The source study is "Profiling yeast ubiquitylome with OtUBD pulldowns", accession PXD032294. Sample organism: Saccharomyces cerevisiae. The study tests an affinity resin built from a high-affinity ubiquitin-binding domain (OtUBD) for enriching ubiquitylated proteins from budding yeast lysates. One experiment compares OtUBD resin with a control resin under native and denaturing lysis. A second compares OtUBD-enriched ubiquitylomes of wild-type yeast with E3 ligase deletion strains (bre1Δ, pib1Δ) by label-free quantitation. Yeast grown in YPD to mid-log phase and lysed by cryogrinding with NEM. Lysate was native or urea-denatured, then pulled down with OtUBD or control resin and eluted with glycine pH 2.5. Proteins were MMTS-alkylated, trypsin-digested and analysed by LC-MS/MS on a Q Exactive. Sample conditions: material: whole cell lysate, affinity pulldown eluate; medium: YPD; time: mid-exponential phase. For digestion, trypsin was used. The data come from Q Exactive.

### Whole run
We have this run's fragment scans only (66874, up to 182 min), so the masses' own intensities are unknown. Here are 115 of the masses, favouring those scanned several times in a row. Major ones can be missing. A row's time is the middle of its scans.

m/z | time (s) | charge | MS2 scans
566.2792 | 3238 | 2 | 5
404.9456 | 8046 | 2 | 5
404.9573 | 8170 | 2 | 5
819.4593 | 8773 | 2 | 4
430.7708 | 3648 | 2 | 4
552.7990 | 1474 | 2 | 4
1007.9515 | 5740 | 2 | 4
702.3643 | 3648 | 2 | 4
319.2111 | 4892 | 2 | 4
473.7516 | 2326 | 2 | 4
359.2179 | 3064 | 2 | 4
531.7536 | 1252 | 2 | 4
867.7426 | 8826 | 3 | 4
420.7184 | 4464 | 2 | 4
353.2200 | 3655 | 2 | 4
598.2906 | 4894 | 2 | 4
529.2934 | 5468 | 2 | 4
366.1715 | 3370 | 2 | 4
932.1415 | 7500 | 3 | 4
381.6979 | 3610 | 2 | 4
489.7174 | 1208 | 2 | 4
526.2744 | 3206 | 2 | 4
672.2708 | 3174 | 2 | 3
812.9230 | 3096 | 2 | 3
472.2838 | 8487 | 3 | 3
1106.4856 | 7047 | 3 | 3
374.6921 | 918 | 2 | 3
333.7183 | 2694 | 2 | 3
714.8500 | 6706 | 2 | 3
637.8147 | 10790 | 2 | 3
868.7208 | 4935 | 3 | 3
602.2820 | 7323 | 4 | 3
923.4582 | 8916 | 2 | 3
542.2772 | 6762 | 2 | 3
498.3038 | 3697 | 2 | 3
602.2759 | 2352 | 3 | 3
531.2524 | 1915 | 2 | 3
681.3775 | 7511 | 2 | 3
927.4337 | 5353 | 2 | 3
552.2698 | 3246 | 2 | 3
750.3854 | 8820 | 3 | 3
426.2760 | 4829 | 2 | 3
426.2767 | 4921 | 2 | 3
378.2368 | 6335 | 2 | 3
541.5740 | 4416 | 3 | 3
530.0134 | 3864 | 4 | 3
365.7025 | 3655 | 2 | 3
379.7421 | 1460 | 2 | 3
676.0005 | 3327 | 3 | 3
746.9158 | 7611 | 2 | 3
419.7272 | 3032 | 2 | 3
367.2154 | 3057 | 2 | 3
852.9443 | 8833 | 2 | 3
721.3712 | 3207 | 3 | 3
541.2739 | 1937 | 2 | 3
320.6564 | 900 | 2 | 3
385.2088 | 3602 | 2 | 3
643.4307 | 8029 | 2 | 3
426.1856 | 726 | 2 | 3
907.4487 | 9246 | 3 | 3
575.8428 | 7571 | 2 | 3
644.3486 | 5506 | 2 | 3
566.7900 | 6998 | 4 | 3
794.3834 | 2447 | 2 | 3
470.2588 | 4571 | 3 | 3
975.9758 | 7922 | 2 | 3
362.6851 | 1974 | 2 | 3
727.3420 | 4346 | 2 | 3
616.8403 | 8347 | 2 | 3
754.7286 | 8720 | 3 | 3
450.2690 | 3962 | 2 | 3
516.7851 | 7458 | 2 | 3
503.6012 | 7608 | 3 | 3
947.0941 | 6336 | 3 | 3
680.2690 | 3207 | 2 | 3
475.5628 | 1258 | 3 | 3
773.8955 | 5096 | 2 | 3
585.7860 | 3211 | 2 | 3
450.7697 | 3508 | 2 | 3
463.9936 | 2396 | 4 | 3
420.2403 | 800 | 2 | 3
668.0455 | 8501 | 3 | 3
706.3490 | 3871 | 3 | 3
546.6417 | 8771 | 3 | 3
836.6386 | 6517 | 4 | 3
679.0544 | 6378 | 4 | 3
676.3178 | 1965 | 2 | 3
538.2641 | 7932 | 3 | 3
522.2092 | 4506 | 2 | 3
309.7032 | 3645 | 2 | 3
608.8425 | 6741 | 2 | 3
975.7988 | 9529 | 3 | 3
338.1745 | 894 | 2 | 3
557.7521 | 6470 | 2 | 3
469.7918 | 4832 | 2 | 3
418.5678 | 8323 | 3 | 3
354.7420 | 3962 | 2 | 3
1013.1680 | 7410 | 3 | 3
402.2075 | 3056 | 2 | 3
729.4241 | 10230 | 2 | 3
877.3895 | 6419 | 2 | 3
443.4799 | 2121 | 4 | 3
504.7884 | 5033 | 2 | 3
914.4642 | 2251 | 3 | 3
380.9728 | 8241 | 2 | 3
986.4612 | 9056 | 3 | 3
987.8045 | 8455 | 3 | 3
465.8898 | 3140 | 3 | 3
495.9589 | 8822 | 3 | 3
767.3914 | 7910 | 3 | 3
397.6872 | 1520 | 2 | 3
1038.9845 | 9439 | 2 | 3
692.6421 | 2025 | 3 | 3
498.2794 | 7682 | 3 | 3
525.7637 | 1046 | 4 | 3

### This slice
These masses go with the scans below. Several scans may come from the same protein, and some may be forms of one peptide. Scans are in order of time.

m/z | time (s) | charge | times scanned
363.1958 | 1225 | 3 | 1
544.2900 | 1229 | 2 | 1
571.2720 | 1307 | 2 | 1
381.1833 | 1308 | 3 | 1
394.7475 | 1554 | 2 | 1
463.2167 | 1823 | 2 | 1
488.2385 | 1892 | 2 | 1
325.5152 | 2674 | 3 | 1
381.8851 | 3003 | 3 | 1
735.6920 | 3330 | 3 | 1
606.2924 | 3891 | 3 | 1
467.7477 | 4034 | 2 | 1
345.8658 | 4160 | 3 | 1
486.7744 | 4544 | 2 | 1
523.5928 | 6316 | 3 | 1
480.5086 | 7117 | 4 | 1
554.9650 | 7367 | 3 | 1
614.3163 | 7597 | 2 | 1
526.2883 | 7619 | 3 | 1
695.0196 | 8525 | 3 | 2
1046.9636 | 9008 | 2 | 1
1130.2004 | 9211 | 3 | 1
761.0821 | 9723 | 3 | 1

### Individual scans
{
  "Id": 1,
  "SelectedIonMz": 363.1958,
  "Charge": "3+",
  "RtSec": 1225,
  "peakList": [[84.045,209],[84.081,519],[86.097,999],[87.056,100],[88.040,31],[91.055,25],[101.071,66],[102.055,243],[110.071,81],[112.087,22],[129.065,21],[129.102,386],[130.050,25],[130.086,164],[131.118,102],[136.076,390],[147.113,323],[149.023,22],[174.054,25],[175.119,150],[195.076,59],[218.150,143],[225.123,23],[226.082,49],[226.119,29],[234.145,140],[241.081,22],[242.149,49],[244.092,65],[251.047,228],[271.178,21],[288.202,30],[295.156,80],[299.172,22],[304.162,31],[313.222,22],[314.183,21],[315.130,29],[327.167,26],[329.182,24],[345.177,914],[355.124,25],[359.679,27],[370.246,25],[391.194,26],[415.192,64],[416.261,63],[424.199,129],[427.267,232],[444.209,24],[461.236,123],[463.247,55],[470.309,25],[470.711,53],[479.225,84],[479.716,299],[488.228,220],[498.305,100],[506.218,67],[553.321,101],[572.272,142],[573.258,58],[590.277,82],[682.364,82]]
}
Fragment annotation: 86.097 is L/I immonium | 84.081 is K-NH3 immonium | 129.102 is y1-H2O | 147.113 is y1 | 102.055 is E immonium | 427.267 is b5 | 84.045 is E-H2O immonium | 130.086 is y1-NH3 | 218.150 is y2 | 572.272 is y5-H2O | 461.236 is y4 | 498.305 is b6 | 87.056 is N immonium | 590.277 is y5 | 573.258 is y5-NH3 | 242.149 is AIG internal | 315.130 is AEN internal | 470.309 is a6 | 370.246 is b4 | 444.209 is y4-NH3 | 329.182 is y3-H2O | 299.172 is AIGG internal | 313.222 is b3
Best match: KAIGGAENEAK
Match probability: 99%

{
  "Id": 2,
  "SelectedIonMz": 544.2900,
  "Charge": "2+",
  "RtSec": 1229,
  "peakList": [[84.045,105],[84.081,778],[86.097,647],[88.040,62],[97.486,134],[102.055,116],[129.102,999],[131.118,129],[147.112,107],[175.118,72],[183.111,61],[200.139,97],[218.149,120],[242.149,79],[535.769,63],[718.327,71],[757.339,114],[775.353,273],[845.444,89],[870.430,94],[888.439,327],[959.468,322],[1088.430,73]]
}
Fragment annotation: 129.102 is y1-H2O | 84.081 is K-NH3 immonium | 86.097 is L/I immonium | 888.439 is y9 | 959.468 is y10 | 775.353 is y8 | 218.149 is y2 | 102.055 is E immonium | 757.339 is y8-H2O | 147.112 is y1 | 84.045 is E-H2O immonium | 200.139 is b2 | 870.430 is b9 | 242.149 is AIG internal | 718.327 is y7 | 535.769 is precursor-NH3++ | 183.111 is b2-NH3
Best match: KAIGGAENEAK
Match probability: 99%

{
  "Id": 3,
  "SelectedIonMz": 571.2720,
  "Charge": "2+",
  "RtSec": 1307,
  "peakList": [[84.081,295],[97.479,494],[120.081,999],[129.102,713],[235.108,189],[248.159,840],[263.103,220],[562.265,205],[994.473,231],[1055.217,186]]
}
Fragment annotation: 120.081 is F immonium | 248.159 is y2 | 129.102 is y1-H2O | 84.081 is K-NH3 immonium | 994.473 is y9 | 263.103 is b2 | 562.265 is precursor-H2O++ | 235.108 is a2
Best match: FDSTAKEDTK
Match probability: 90%

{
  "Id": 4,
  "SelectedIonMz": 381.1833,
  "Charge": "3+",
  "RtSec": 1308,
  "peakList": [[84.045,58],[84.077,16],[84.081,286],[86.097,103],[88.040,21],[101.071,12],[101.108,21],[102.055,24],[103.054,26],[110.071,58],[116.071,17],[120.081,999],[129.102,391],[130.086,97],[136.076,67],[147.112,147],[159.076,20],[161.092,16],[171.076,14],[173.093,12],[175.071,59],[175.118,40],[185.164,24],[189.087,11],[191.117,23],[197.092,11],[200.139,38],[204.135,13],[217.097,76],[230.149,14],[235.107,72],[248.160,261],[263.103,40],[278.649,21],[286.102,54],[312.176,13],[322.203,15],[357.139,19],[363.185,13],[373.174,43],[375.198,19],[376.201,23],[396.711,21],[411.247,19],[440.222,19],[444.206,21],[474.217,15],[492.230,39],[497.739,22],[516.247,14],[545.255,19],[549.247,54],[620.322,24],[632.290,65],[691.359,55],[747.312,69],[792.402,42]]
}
Fragment annotation: 120.081 is F immonium | 129.102 is y1-H2O | 84.081 is K-NH3 immonium | 248.160 is y2 | 147.112 is y1 | 130.086 is y1-NH3 | 235.107 is a2 | 84.045 is E-H2O immonium | 691.359 is y6 | 792.402 is y7 | 263.103 is b2 | 492.230 is y4 | 200.139 is AK internal | 102.055 is E immonium | 620.322 is y5 | 497.739 is y9++ | 101.108 is K immonium | 88.040 is D immonium | 396.711 is y7++ | 444.206 is AKED internal | 440.222 is y8++ | 116.071 is y2-NH3++ | 161.092 is ST-CO internal | 474.217 is y4-H2O | 230.149 is y2-H2O | 171.076 is ST-H2O internal | 363.185 is y3 | 173.093 is y3-H2O++ | 189.087 is ST internal
Best match: FDSTAKEDTK
Match probability: 99%

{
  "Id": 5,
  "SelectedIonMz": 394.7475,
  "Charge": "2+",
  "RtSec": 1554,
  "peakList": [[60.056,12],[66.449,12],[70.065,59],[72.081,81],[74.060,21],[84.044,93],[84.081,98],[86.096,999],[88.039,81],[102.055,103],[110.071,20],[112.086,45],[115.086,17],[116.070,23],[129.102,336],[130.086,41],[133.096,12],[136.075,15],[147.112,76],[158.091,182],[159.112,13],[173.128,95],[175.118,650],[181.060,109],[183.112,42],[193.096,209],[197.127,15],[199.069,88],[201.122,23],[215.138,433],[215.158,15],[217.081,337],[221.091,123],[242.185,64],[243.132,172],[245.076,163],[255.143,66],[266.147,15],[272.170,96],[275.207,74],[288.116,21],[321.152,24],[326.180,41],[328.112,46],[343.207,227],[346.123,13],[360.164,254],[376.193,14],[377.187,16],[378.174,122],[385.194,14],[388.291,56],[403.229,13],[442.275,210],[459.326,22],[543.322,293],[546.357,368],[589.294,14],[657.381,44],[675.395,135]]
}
Fragment annotation: 86.096 is L/I immonium | 215.138 is a2 | 546.357 is y5 | 129.102 is y1-H2O | 243.132 is b2 | 675.395 is y6 | 102.055 is E immonium | 84.081 is K-NH3 immonium | 84.044 is E-H2O immonium | 147.112 is y1 | 275.207 is y2 | 388.291 is y3 | 657.381 is y6-H2O | 130.086 is y1-NH3 | 459.326 is y4 | 288.116 is ESA internal
Best match: LESALKK
Match probability: 99%

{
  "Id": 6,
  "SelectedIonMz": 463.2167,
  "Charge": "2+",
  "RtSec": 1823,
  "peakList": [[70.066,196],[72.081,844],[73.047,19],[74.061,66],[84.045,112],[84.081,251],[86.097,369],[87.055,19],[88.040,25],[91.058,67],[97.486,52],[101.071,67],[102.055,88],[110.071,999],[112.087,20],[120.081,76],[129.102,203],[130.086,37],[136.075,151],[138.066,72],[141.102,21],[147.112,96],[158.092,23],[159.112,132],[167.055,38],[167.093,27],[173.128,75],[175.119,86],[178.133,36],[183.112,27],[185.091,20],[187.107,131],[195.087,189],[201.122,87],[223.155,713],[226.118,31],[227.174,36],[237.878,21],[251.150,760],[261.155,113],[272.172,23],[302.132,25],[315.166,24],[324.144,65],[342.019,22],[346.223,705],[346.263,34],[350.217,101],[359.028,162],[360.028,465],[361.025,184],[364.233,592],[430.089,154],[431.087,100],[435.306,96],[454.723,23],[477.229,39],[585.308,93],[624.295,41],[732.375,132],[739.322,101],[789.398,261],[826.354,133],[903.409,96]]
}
Fragment annotation: 72.081 is V immonium | 84.081 is K-NH3 immonium | 129.102 is y1-H2O | 826.354 is y7 | 159.112 is a2 | 187.107 is b2 | 261.155 is y2 | 84.045 is E-H2O immonium | 739.322 is y6 | 147.112 is y1 | 102.055 is E immonium | 120.081 is F immonium | 624.295 is y5 | 477.229 is y4 | 130.086 is y1-NH3 | 88.040 is D immonium | 302.132 is b3 | 87.055 is N immonium
Best match: VSDFSENK
Match probability: 99%

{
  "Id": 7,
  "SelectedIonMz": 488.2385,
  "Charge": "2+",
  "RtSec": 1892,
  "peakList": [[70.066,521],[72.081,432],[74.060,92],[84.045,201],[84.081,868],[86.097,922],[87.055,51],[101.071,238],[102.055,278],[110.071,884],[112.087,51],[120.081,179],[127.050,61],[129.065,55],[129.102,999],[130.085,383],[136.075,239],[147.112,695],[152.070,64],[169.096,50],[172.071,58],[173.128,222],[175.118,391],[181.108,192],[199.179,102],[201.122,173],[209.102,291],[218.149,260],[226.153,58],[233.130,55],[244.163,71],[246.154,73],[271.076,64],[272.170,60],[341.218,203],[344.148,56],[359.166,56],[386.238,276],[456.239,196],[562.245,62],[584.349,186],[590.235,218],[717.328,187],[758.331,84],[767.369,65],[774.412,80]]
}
Fragment annotation: 129.102 is y1-H2O | 110.071 is H immonium | 84.081 is K-NH3 immonium | 147.112 is y1 | 70.066 is P immonium | 130.085 is y1-NH3 | 209.102 is b2 | 386.238 is y4 | 218.149 is y2 | 590.235 is b5 | 456.239 is precursor-CH4SO++ | 181.108 is a2 | 120.081 is F immonium | 201.122 is y2-NH3 | 758.331 is b7 | 774.412 is y8-CH4SO | 767.369 is y7 | 562.245 is a5 | 344.148 is b6++
Best match: HAM[Oxidation]SFPAAK
Match probability: 99%

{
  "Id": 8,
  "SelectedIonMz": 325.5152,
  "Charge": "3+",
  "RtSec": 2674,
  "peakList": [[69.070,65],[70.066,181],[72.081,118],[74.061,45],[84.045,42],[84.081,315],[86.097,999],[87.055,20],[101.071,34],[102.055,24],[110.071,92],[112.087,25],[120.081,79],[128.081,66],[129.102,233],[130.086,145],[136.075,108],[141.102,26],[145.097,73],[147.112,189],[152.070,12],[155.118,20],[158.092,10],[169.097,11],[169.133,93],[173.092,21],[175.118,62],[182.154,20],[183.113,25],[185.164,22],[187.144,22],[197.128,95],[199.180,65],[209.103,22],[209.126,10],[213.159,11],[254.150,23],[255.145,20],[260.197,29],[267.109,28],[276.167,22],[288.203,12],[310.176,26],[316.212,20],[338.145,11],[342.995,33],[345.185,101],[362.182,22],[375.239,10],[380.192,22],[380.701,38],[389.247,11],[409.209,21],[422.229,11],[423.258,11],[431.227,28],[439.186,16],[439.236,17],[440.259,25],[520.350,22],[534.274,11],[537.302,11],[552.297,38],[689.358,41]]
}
Fragment annotation: 86.097 is L/I immonium | 84.081 is K-NH3 immonium | 129.102 is y1-H2O | 147.112 is y1 | 130.086 is y1-NH3 | 136.075 is Y immonium | 345.185 is y5++ | 197.128 is b2-H2O | 110.071 is H immonium | 145.097 is TA-CO internal | 74.061 is y1++ | 84.045 is E-H2O immonium | 689.358 is y5 | 380.701 is y6++ | 552.297 is y4 | 267.109 is HE internal | 431.227 is y7++ | 310.176 is y2 | 102.055 is E immonium | 187.144 is a2 | 380.192 is HEL internal | 362.182 is HEL-H2O internal | 209.103 is AH internal | 173.092 is TA internal | 422.229 is y7-H2O++ | 338.145 is AHE internal | 534.274 is b5-H2O | 423.258 is y3
Best match: ITAHELYK
Match probability: 99%

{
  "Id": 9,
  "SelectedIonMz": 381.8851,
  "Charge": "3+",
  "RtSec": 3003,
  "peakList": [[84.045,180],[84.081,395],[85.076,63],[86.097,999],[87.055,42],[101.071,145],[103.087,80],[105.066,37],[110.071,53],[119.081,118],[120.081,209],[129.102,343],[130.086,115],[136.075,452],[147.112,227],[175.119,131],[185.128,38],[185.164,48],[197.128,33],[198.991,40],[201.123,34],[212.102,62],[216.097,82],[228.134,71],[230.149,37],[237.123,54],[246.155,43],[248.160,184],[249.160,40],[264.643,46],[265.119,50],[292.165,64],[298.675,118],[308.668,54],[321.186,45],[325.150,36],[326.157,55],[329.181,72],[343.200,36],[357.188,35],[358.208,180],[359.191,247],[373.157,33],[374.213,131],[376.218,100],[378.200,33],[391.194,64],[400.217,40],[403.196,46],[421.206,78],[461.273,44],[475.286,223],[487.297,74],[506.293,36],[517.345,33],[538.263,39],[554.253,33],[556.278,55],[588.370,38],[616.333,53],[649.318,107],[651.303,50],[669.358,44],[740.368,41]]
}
Fragment annotation: 86.097 is L/I immonium | 136.075 is Y immonium | 84.081 is K-NH3 immonium | 129.102 is y1-H2O | 359.191 is y3-NH3 | 147.112 is y1 | 475.286 is y4 | 248.160 is y2 | 84.045 is Q-NH3 immonium | 358.208 is y3-H2O | 101.071 is Q immonium | 130.086 is y1-NH3 | 376.218 is y3 | 329.181 is VQT internal | 228.134 is VQ internal | 292.165 is b2 | 556.278 is b4 | 237.123 is TY-CO internal | 265.119 is TY internal | 669.358 is b5 | 538.263 is b4-H2O | 588.370 is y5 | 230.149 is y2-H2O | 506.293 is KTYL internal | 378.200 is TYL internal
Best match: YKTYLVQTK
Match probability: 99%

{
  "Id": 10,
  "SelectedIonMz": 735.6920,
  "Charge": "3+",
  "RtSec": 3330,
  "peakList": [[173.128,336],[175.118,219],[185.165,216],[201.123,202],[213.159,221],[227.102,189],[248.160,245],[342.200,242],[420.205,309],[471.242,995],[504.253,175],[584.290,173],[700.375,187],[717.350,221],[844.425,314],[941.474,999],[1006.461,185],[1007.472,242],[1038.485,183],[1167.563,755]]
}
Fragment annotation: 941.474 is y8 | 471.242 is y8++ | 1167.563 is y10 | 844.425 is y7 | 175.118 is y1 | 227.102 is PE internal | 1038.485 is b9 | 504.253 is y4 | 584.290 is y10++
Best match: TTHTASYIYPEPPKDNNTR
Match probability: 90%

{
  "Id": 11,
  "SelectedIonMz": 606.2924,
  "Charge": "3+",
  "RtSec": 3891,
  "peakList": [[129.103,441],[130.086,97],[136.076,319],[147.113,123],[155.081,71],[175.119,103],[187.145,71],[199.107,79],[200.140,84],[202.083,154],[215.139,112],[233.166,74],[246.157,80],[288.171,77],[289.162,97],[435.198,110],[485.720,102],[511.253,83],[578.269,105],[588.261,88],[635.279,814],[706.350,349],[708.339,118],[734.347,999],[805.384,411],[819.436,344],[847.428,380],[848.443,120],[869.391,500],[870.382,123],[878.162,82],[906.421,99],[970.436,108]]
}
Fragment annotation: 734.347 is b6 | 635.279 is b5 | 869.391 is y7 | 129.103 is y1-H2O | 805.384 is y7-CH4SO | 847.428 is b7 | 706.350 is a6 | 819.436 is a7 | 136.076 is Y immonium | 202.083 is NS internal | 147.113 is y1 | 215.139 is IT internal | 435.198 is y7++ | 970.436 is y8 | 485.720 is y8++ | 130.086 is y1-NH3 | 511.253 is y4 | 199.107 is TP internal | 187.145 is IT-CO internal
Best match: RGYEEVITPNM[Oxidation]YNSK
Match probability: 90%

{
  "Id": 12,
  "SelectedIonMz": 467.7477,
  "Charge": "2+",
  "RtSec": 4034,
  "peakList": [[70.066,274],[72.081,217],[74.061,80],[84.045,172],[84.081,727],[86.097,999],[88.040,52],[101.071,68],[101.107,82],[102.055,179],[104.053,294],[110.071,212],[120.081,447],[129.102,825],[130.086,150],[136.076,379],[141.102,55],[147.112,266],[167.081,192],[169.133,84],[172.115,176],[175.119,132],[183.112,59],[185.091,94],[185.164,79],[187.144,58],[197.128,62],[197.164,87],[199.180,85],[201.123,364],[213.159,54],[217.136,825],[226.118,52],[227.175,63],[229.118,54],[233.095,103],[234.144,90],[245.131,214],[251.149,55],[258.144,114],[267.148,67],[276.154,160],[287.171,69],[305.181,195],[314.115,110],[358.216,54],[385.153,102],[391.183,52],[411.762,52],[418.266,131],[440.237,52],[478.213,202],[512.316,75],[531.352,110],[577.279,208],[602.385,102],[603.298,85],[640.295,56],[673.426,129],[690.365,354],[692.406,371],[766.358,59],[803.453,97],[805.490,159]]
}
Fragment annotation: 86.097 is L/I immonium | 129.102 is y1-H2O | 217.136 is a2 | 84.081 is K-NH3 immonium | 690.365 is y6 | 104.053 is M immonium | 147.112 is y1 | 72.081 is V immonium | 245.131 is b2 | 577.279 is y5 | 478.213 is y4 | 102.055 is E immonium | 84.045 is E-H2O immonium | 276.154 is y2 | 130.086 is y1-NH3 | 258.144 is y2-H2O | 803.453 is y7 | 101.107 is K immonium | 358.216 is b3 | 391.183 is y3 | 88.040 is D immonium
Best match: MLLVSDEK
Match probability: 99%

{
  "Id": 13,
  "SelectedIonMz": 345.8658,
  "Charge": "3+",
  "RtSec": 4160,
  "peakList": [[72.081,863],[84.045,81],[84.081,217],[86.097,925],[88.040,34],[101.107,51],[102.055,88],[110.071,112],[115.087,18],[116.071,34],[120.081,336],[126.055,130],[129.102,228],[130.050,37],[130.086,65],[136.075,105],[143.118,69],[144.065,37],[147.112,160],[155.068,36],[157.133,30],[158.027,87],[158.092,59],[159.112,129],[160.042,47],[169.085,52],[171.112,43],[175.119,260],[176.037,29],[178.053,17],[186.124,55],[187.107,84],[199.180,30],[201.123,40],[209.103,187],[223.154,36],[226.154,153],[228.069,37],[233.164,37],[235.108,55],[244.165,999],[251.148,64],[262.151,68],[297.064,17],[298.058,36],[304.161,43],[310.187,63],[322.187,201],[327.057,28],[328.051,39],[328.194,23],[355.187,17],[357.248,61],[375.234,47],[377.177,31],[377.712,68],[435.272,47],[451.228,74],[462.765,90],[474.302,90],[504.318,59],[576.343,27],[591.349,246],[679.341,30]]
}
Fragment annotation: 244.165 is y2 | 86.097 is L/I immonium | 129.102 is y1-H2O | 84.081 is K-NH3 immonium | 322.187 is b3 | 209.103 is b2 | 147.112 is y1 | 226.154 is y2-H2O | 110.071 is H immonium | 102.055 is E immonium | 84.045 is E-H2O immonium | 130.086 is y1-NH3 | 357.248 is y3 | 101.107 is K immonium | 435.272 is b4 | 88.040 is D immonium | 679.341 is b6
Best match: AHILEDIPK
Match probability: 99%

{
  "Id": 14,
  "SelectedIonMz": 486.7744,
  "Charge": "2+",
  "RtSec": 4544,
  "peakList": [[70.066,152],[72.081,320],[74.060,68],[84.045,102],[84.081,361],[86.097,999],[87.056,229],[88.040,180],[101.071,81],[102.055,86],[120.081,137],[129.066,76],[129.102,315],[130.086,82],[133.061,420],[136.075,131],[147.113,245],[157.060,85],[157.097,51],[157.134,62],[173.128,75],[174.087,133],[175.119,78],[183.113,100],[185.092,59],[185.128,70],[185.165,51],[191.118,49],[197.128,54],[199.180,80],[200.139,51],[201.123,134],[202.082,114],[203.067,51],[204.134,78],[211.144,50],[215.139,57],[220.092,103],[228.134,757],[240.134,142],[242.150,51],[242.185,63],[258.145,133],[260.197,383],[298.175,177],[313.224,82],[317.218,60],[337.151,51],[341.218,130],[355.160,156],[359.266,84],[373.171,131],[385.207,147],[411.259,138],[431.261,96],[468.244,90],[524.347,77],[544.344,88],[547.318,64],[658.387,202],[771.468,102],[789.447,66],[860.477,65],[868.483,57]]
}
Fragment annotation: 86.097 is L/I immonium | 84.081 is K-NH3 immonium | 129.102 is y1-H2O | 147.113 is y1 | 87.056 is a1 | 658.387 is y6 | 174.087 is a2 | 341.218 is LNL internal | 202.082 is b2 | 771.468 is y7 | 431.261 is y4 | 544.344 is y5 | 130.086 is y1-NH3 | 204.134 is y2 | 317.218 is y3
Best match: NSLNLNLGK
Match probability: 90%

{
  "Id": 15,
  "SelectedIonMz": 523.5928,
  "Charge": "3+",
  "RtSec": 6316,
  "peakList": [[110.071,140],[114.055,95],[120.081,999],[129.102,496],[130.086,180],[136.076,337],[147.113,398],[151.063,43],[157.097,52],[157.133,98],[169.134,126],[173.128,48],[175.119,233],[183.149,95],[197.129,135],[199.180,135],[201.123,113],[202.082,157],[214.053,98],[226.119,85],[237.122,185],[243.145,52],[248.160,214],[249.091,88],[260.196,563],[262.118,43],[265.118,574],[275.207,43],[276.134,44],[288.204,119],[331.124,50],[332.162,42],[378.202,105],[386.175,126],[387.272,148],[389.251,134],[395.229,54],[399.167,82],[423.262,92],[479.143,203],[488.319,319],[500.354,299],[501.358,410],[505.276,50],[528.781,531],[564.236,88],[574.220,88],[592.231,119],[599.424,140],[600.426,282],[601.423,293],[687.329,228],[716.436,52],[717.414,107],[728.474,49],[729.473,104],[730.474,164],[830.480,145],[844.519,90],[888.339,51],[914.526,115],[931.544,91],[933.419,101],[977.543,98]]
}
Fragment annotation: 120.081 is F immonium | 129.102 is y1-H2O | 147.113 is y1 | 488.319 is y4 | 479.143 is b4 | 130.086 is y1-NH3 | 830.480 is y7 | 389.251 is y3 | 592.231 is b5 | 977.543 is y8 | 249.091 is b2 | 574.220 is b5-H2O | 564.236 is a5 | 716.436 is y6 | 275.207 is y2
Best match: TM[Oxidation]DDIFNDIVNKK
Match probability: 99%

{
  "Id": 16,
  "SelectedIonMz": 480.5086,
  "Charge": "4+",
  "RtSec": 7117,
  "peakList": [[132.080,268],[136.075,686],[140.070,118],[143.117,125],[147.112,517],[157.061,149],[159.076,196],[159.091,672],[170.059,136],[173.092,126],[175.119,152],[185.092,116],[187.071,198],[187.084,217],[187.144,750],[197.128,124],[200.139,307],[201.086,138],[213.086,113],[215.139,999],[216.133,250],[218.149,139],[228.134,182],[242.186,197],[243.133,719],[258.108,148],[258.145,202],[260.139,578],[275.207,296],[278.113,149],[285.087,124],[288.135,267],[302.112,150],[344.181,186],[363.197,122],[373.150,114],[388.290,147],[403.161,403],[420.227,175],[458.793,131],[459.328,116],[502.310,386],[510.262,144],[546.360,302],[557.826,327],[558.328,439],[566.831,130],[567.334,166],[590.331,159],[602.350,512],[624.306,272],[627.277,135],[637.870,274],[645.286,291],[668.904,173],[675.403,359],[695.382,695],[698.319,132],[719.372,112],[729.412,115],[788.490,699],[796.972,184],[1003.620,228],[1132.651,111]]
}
Compared with scan 5, the neutral mass is about 1130.52 Da heavier. The peaks in common include that scan's b2, y1, y2, y3, y4, y5 and y6.
Fragment annotation: 215.139 is a2 | 243.133 is b2 | 788.490 is y7 | 695.382 is y13++ | 159.091 is W immonium | 260.139 is TW-CO internal | 147.112 is y1 | 602.350 is y11++ | 558.328 is y10-H2O++ isotope | 403.161 is TWD internal | 502.310 is y9++ | 675.403 is y6 | 557.826 is y10-H2O++ | 546.360 is y5 | 275.207 is y2 | 645.286 is b5 | 637.870 is y12++ | 288.135 is TW internal | 216.133 is SK internal | 1003.620 is y9 | 187.071 is DA internal | 242.186 is KL internal | 159.076 is SA internal | 344.181 is b3 | 567.334 is y10++ isotope | 302.112 is WD internal | 258.108 is DAA internal | 388.290 is y3 | 201.086 is AE internal | 627.277 is b5-H2O | 698.319 is b6-H2O | 458.793 is y8++ | 566.831 is y10++ | 173.092 is AE-CO internal | 459.328 is y4 | 373.150 is WDA internal | 1132.651 is y10
Best match: IETWDAAESKLESALKK
Match probability: 99%

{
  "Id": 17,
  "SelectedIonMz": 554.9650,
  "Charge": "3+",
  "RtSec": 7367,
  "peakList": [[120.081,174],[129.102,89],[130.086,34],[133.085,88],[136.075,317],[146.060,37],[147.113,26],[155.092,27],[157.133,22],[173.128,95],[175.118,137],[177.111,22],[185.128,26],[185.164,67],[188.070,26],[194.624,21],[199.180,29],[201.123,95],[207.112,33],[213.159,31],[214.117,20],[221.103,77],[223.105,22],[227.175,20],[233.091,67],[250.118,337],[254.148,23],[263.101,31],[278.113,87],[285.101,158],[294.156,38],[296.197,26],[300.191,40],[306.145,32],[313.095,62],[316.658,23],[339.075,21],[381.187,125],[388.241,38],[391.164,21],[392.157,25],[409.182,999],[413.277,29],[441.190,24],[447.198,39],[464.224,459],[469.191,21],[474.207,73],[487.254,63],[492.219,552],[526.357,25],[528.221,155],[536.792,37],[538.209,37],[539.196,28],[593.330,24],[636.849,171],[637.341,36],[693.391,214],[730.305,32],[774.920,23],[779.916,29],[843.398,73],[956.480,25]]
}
Fragment annotation: 250.118 is a2 | 136.075 is Y immonium | 693.391 is y12++ | 636.849 is y11++ | 175.118 is y1 | 278.113 is b2 | 843.398 is y7-NH3 | 487.254 is y8++ | 300.191 is SLV internal | 388.241 is y3 | 536.792 is y9++ | 730.305 is y6-NH3 | 413.277 is LSLV internal | 956.480 is y8-NH3 | 593.330 is y10++ | 774.920 is y13++ | 316.658 is y5++ | 194.624 is y3++
Best match: NYLSLVIIDEDGRR
Match probability: 99%

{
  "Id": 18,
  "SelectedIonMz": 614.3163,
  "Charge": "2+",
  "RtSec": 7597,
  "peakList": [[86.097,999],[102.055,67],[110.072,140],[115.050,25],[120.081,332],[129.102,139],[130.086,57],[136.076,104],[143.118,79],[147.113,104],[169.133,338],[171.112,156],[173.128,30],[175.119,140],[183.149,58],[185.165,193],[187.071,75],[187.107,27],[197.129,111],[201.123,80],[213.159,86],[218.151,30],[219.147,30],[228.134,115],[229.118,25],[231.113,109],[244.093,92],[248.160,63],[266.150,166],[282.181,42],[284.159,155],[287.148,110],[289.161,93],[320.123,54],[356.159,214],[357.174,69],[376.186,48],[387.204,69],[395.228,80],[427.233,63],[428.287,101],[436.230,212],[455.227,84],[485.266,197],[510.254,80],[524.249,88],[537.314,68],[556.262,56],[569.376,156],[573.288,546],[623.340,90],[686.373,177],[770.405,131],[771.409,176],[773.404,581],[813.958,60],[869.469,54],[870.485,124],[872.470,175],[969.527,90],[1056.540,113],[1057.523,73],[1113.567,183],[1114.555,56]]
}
Fragment annotation: 86.097 is L/I immonium | 773.404 is y6 | 573.288 is y4 | 169.133 is PV-CO internal | 120.081 is F immonium | 356.159 is b3 | 436.230 is y3 | 485.266 is y8++ | 686.373 is y5 | 872.470 is y7 | 266.150 is PVS-H2O internal | 284.159 is PVS internal | 175.119 is y1 | 110.072 is H immonium | 197.129 is PV internal | 231.113 is a2 | 289.161 is y2 | 969.527 is y8 | 524.249 is b5-H2O | 455.227 is b4 | 201.123 is SI internal | 387.204 is y6++ | 427.233 is a4 | 556.262 is y4-NH3 | 173.128 is SI-CO internal | 187.107 is VS internal
Best match: [Gln->pyro-Glu]-QFPVSIHFNR
Match probability: 99%

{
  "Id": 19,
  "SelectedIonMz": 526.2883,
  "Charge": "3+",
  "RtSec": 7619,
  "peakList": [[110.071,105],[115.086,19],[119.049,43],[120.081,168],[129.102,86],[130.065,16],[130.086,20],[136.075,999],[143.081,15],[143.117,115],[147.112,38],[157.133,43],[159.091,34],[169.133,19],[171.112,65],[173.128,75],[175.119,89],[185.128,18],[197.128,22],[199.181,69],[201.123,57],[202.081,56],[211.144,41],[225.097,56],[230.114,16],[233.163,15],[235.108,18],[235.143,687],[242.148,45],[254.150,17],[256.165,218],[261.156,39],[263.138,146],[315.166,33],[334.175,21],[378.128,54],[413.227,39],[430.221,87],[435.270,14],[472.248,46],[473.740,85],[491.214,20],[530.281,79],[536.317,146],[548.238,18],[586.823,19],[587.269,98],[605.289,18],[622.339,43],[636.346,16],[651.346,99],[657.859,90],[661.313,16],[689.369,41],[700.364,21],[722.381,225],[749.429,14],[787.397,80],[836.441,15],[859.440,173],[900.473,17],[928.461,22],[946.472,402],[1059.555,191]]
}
Fragment annotation: 136.075 is Y immonium | 235.143 is a2 | 946.472 is y8 | 722.381 is y6 | 256.165 is AAI internal | 1059.555 is y9 | 859.440 is y7 | 120.081 is F immonium | 536.317 is y4 | 263.138 is b2 | 143.117 is VA-CO internal | 110.071 is H immonium | 651.346 is y5 | 657.859 is y12++ | 175.119 is y1 | 430.221 is y7++ | 473.740 is y8++ | 530.281 is y9++ | 173.128 is IS-CO internal | 171.112 is VA internal | 201.123 is IS internal | 225.097 is SH internal | 242.148 is VAA internal | 157.133 is AI-CO internal | 622.339 is y11++ | 928.461 is y8-H2O | 334.175 is b3 | 586.823 is y10++ | 115.086 is AA-CO internal | 185.128 is AI internal | 143.081 is AA internal | 435.270 is y3
Best match: YVAAIISHADTLFR
Match probability: 99%

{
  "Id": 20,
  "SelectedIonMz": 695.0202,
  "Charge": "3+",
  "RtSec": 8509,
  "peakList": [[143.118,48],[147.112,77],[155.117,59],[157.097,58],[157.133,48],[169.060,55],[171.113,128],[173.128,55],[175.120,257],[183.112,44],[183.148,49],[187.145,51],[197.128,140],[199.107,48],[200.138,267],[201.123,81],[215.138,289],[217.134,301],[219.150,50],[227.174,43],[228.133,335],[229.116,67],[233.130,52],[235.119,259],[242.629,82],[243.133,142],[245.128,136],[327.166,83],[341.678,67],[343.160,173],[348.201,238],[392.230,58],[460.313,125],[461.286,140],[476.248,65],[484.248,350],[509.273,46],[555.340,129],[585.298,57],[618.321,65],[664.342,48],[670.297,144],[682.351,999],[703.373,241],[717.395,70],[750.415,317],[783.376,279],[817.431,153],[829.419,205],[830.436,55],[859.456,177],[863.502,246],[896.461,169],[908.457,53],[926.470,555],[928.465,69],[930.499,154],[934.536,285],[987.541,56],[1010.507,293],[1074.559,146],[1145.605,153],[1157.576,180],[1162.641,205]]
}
Fragment annotation: 682.351 is y6 | 926.470 is y8 | 484.248 is y4 | 1010.507 is b9 | 783.376 is b7 | 175.120 is y1 | 829.419 is y7 | 1157.576 is b10 | 896.461 is b8 | 670.297 is b6 | 242.629 is y4++ | 341.678 is y6++ | 585.298 is y5 | 908.457 is y8-H2O | 664.342 is y6-H2O
Best match: SM[Oxidation]AIHNIINFPFPTPPDR
Match probability: 99%

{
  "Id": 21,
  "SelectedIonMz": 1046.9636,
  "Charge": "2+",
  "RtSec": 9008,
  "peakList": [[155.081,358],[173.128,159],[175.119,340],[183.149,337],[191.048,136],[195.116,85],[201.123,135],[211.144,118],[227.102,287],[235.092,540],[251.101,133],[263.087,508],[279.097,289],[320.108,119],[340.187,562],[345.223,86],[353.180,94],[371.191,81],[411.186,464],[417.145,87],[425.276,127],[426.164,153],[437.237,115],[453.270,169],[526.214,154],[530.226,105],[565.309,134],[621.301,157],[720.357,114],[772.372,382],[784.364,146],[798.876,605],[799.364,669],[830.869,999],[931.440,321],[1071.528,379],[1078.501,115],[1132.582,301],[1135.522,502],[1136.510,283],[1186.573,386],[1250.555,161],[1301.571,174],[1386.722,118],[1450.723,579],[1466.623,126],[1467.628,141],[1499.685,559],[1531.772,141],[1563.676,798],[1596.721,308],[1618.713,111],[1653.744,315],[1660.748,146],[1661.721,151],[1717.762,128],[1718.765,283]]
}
Fragment annotation: 830.869 is y14++ | 1563.676 is y13 | 1499.685 is y13-CH4SO | 235.092 is a2 | 263.087 is b2 | 1135.522 is y9 | 411.186 is PPTD internal | 1071.528 is y9-CH4SO | 175.119 is y1 | 931.440 is y7 | 1653.744 is y15-CH4SO | 1596.721 is y14-CH4SO | 1301.571 is y11-CH4SO | 1250.555 is y10 | 621.301 is y5 | 526.214 is PPTDD internal | 784.364 is y6 | 1467.628 is y12 isotope | 1717.762 is y15 | 1466.623 is y12 | 320.108 is C[Methylthio]LG internal | 1078.501 is y8 | 353.180 is GPPT internal | 345.223 is y3
Best match: IC[Methylthio]LGPPTDDGFFYEM[Oxidation]AVR
Match probability: 99%

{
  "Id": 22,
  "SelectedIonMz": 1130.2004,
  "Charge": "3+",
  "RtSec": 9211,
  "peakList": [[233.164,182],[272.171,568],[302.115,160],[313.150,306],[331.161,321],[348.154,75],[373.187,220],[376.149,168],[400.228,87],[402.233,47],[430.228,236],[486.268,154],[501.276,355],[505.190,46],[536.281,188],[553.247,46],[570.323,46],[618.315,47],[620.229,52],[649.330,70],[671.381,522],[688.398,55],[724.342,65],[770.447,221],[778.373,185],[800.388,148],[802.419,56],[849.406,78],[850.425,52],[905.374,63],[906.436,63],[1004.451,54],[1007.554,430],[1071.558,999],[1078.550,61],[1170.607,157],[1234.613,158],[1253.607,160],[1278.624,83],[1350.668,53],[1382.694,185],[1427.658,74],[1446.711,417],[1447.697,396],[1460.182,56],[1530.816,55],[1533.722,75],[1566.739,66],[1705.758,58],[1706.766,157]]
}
Fragment annotation: 1071.558 is y10 | 272.171 is y2 | 671.381 is y6 | 1007.554 is y10-CH4SO | 1446.711 is y13 | 501.276 is y4 | 331.161 is b3 | 313.150 is b3-H2O | 430.228 is b4 | 770.447 is y7 | 373.187 is PQF internal | 536.281 is y10++ | 778.373 is PQFLYE internal | 1382.694 is y13-CH4SO | 376.149 is PDY internal | 302.115 is PGM[Oxidation] internal | 1234.613 is y11 | 486.268 is PQFL internal | 400.228 is y3 | 1278.624 is b11 | 1533.722 is y14 | 649.330 is PQFLY internal | 1078.550 is b9 | 402.233 is a4
Best match: TTQVPQFLYEAGFGAEDSPDYPGM[Oxidation]VGITQPR as its M+1 isotope
Match probability: 85%

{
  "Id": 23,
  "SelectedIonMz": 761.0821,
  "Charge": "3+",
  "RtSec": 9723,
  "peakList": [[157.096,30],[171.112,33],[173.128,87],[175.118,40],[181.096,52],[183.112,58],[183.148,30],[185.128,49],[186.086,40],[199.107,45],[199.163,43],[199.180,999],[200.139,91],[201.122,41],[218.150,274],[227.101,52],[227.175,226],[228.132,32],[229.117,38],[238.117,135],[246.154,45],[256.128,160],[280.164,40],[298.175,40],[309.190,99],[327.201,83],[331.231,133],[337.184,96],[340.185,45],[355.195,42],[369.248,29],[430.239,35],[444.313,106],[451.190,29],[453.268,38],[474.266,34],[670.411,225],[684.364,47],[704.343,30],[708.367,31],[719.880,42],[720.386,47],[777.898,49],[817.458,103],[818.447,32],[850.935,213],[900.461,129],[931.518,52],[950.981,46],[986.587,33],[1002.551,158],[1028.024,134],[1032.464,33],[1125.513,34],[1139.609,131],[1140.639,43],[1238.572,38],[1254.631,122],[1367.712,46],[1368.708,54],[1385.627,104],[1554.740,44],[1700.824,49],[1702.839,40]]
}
Fragment annotation: 199.180 is a2 | 218.150 is y2 | 227.175 is b2 | 670.411 is y6 | 850.935 is y15++ | 256.128 is GPT internal | 1002.551 is y9 | 238.117 is GPT-H2O internal | 1028.024 is y19++ | 331.231 is y3 | 1139.609 is y10 | 900.461 is y16++ | 1254.631 is y11 | 444.313 is y4 | 200.139 is y2-H2O | 1368.708 is y12 isotope | 181.096 is PT-H2O internal | 227.101 is PE internal | 931.518 is y8 | 185.128 is AL internal | 1700.824 is y15 | 720.386 is y13++ isotope | 684.364 is y12++ | 1367.712 is y12 | 950.981 is y17++ | 340.185 is PEL internal | 199.107 is PT internal | 719.880 is y13++ | 355.195 is GPTV internal | 201.122 is y2-NH3 | 280.164 is PTV-H2O internal | 186.086 is AN internal | 298.175 is PTV internal | 453.268 is PELL internal | 229.117 is LD internal | 171.112 is IG internal
Best match: LIGPTVFDALDHANFPELLAK
Match probability: 99%

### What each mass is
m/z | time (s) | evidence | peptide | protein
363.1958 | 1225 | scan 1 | KAIGGAENEAK | PPT1
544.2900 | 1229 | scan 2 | KAIGGAENEAK | PPT1
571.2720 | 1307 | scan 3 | FDSTAKEDTK | ECM16
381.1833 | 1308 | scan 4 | FDSTAKEDTK | ECM16
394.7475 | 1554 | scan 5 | LESALKK | THS1 (or a close relative)
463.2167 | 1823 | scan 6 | VSDFSENK | ECM16
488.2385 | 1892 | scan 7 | HAM[Oxidation]SFPAAK | RCM1
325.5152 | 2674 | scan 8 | ITAHELYK | RCM1
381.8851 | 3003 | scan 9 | YKTYLVQTK | THS1
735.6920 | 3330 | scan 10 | TTHTASYIYPEPPKDNNTR | RCM1
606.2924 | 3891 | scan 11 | RGYEEVITPNM[Oxidation]YNSK | THS1
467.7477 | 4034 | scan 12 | MLLVSDEK | ECM16
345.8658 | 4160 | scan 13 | AHILEDIPK | RCM1
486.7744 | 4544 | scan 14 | NSLNLNLGK | SEC15
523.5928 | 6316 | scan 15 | TM[Oxidation]DDIFNDIVNKK | SEC15
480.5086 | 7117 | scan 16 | IETWDAAESKLESALKK | THS1
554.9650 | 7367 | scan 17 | NYLSLVIIDEDGRR | PEP8
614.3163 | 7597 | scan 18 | [Gln->pyro-Glu]-QFPVSIHFNR | ECM16
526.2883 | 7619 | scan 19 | YVAAIISHADTLFR | PPT1
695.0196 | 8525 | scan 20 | SM[Oxidation]AIHNIINFPFPTPPDR | ECM16
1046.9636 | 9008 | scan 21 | IC[Methylthio]LGPPTDDGFFYEM[Oxidation]AVR | THS1
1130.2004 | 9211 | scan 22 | TTQVPQFLYEAGFGAEDSPDYPGM[Oxidation]VGITQPR as its M+1 isotope | ECM16
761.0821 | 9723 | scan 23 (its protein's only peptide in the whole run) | LIGPTVFDALDHANFPELLAK | SET1 (rests on one peptide)

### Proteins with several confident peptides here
- Scans 1, 2 and 19: 2 peptides of Serine/threonine-protein phosphatase T (PPT1, P53043). These scans cover residues 134-144 and 213-226 of its 513 residues.
- Scans 3, 4, 6, 12, 18, 20 and 22: 6 peptides of Probable ATP-dependent RNA helicase DHR1 (ECM16, Q04217). These scans cover residues 421-451, 479-488, 564-571, 587-596, 856-873 and 914-921 of its 1267 residues.
- Scans 5, 9, 11, 16 and 21: 5 peptides of Threonine--tRNA ligase, cytoplasmic (THS1, P04801). These scans cover residues 169-186, 241-249, 374-388 and 516-532 of its 734 residues. 1 of the peptides could also come from a close relative.
- Scans 7, 8, 10 and 13: 4 peptides of 25S rRNA (cytosine(2278)-C(5))-methyltransferase (RCM1, P53972). These scans cover residues 68-76, 213-220, 257-275 and 389-397 of its 490 residues.
- Scans 14 and 15: 2 peptides of Exocyst complex component SEC15 (SEC15, P22224). These scans cover residues 241-249 and 593-605 of its 910 residues.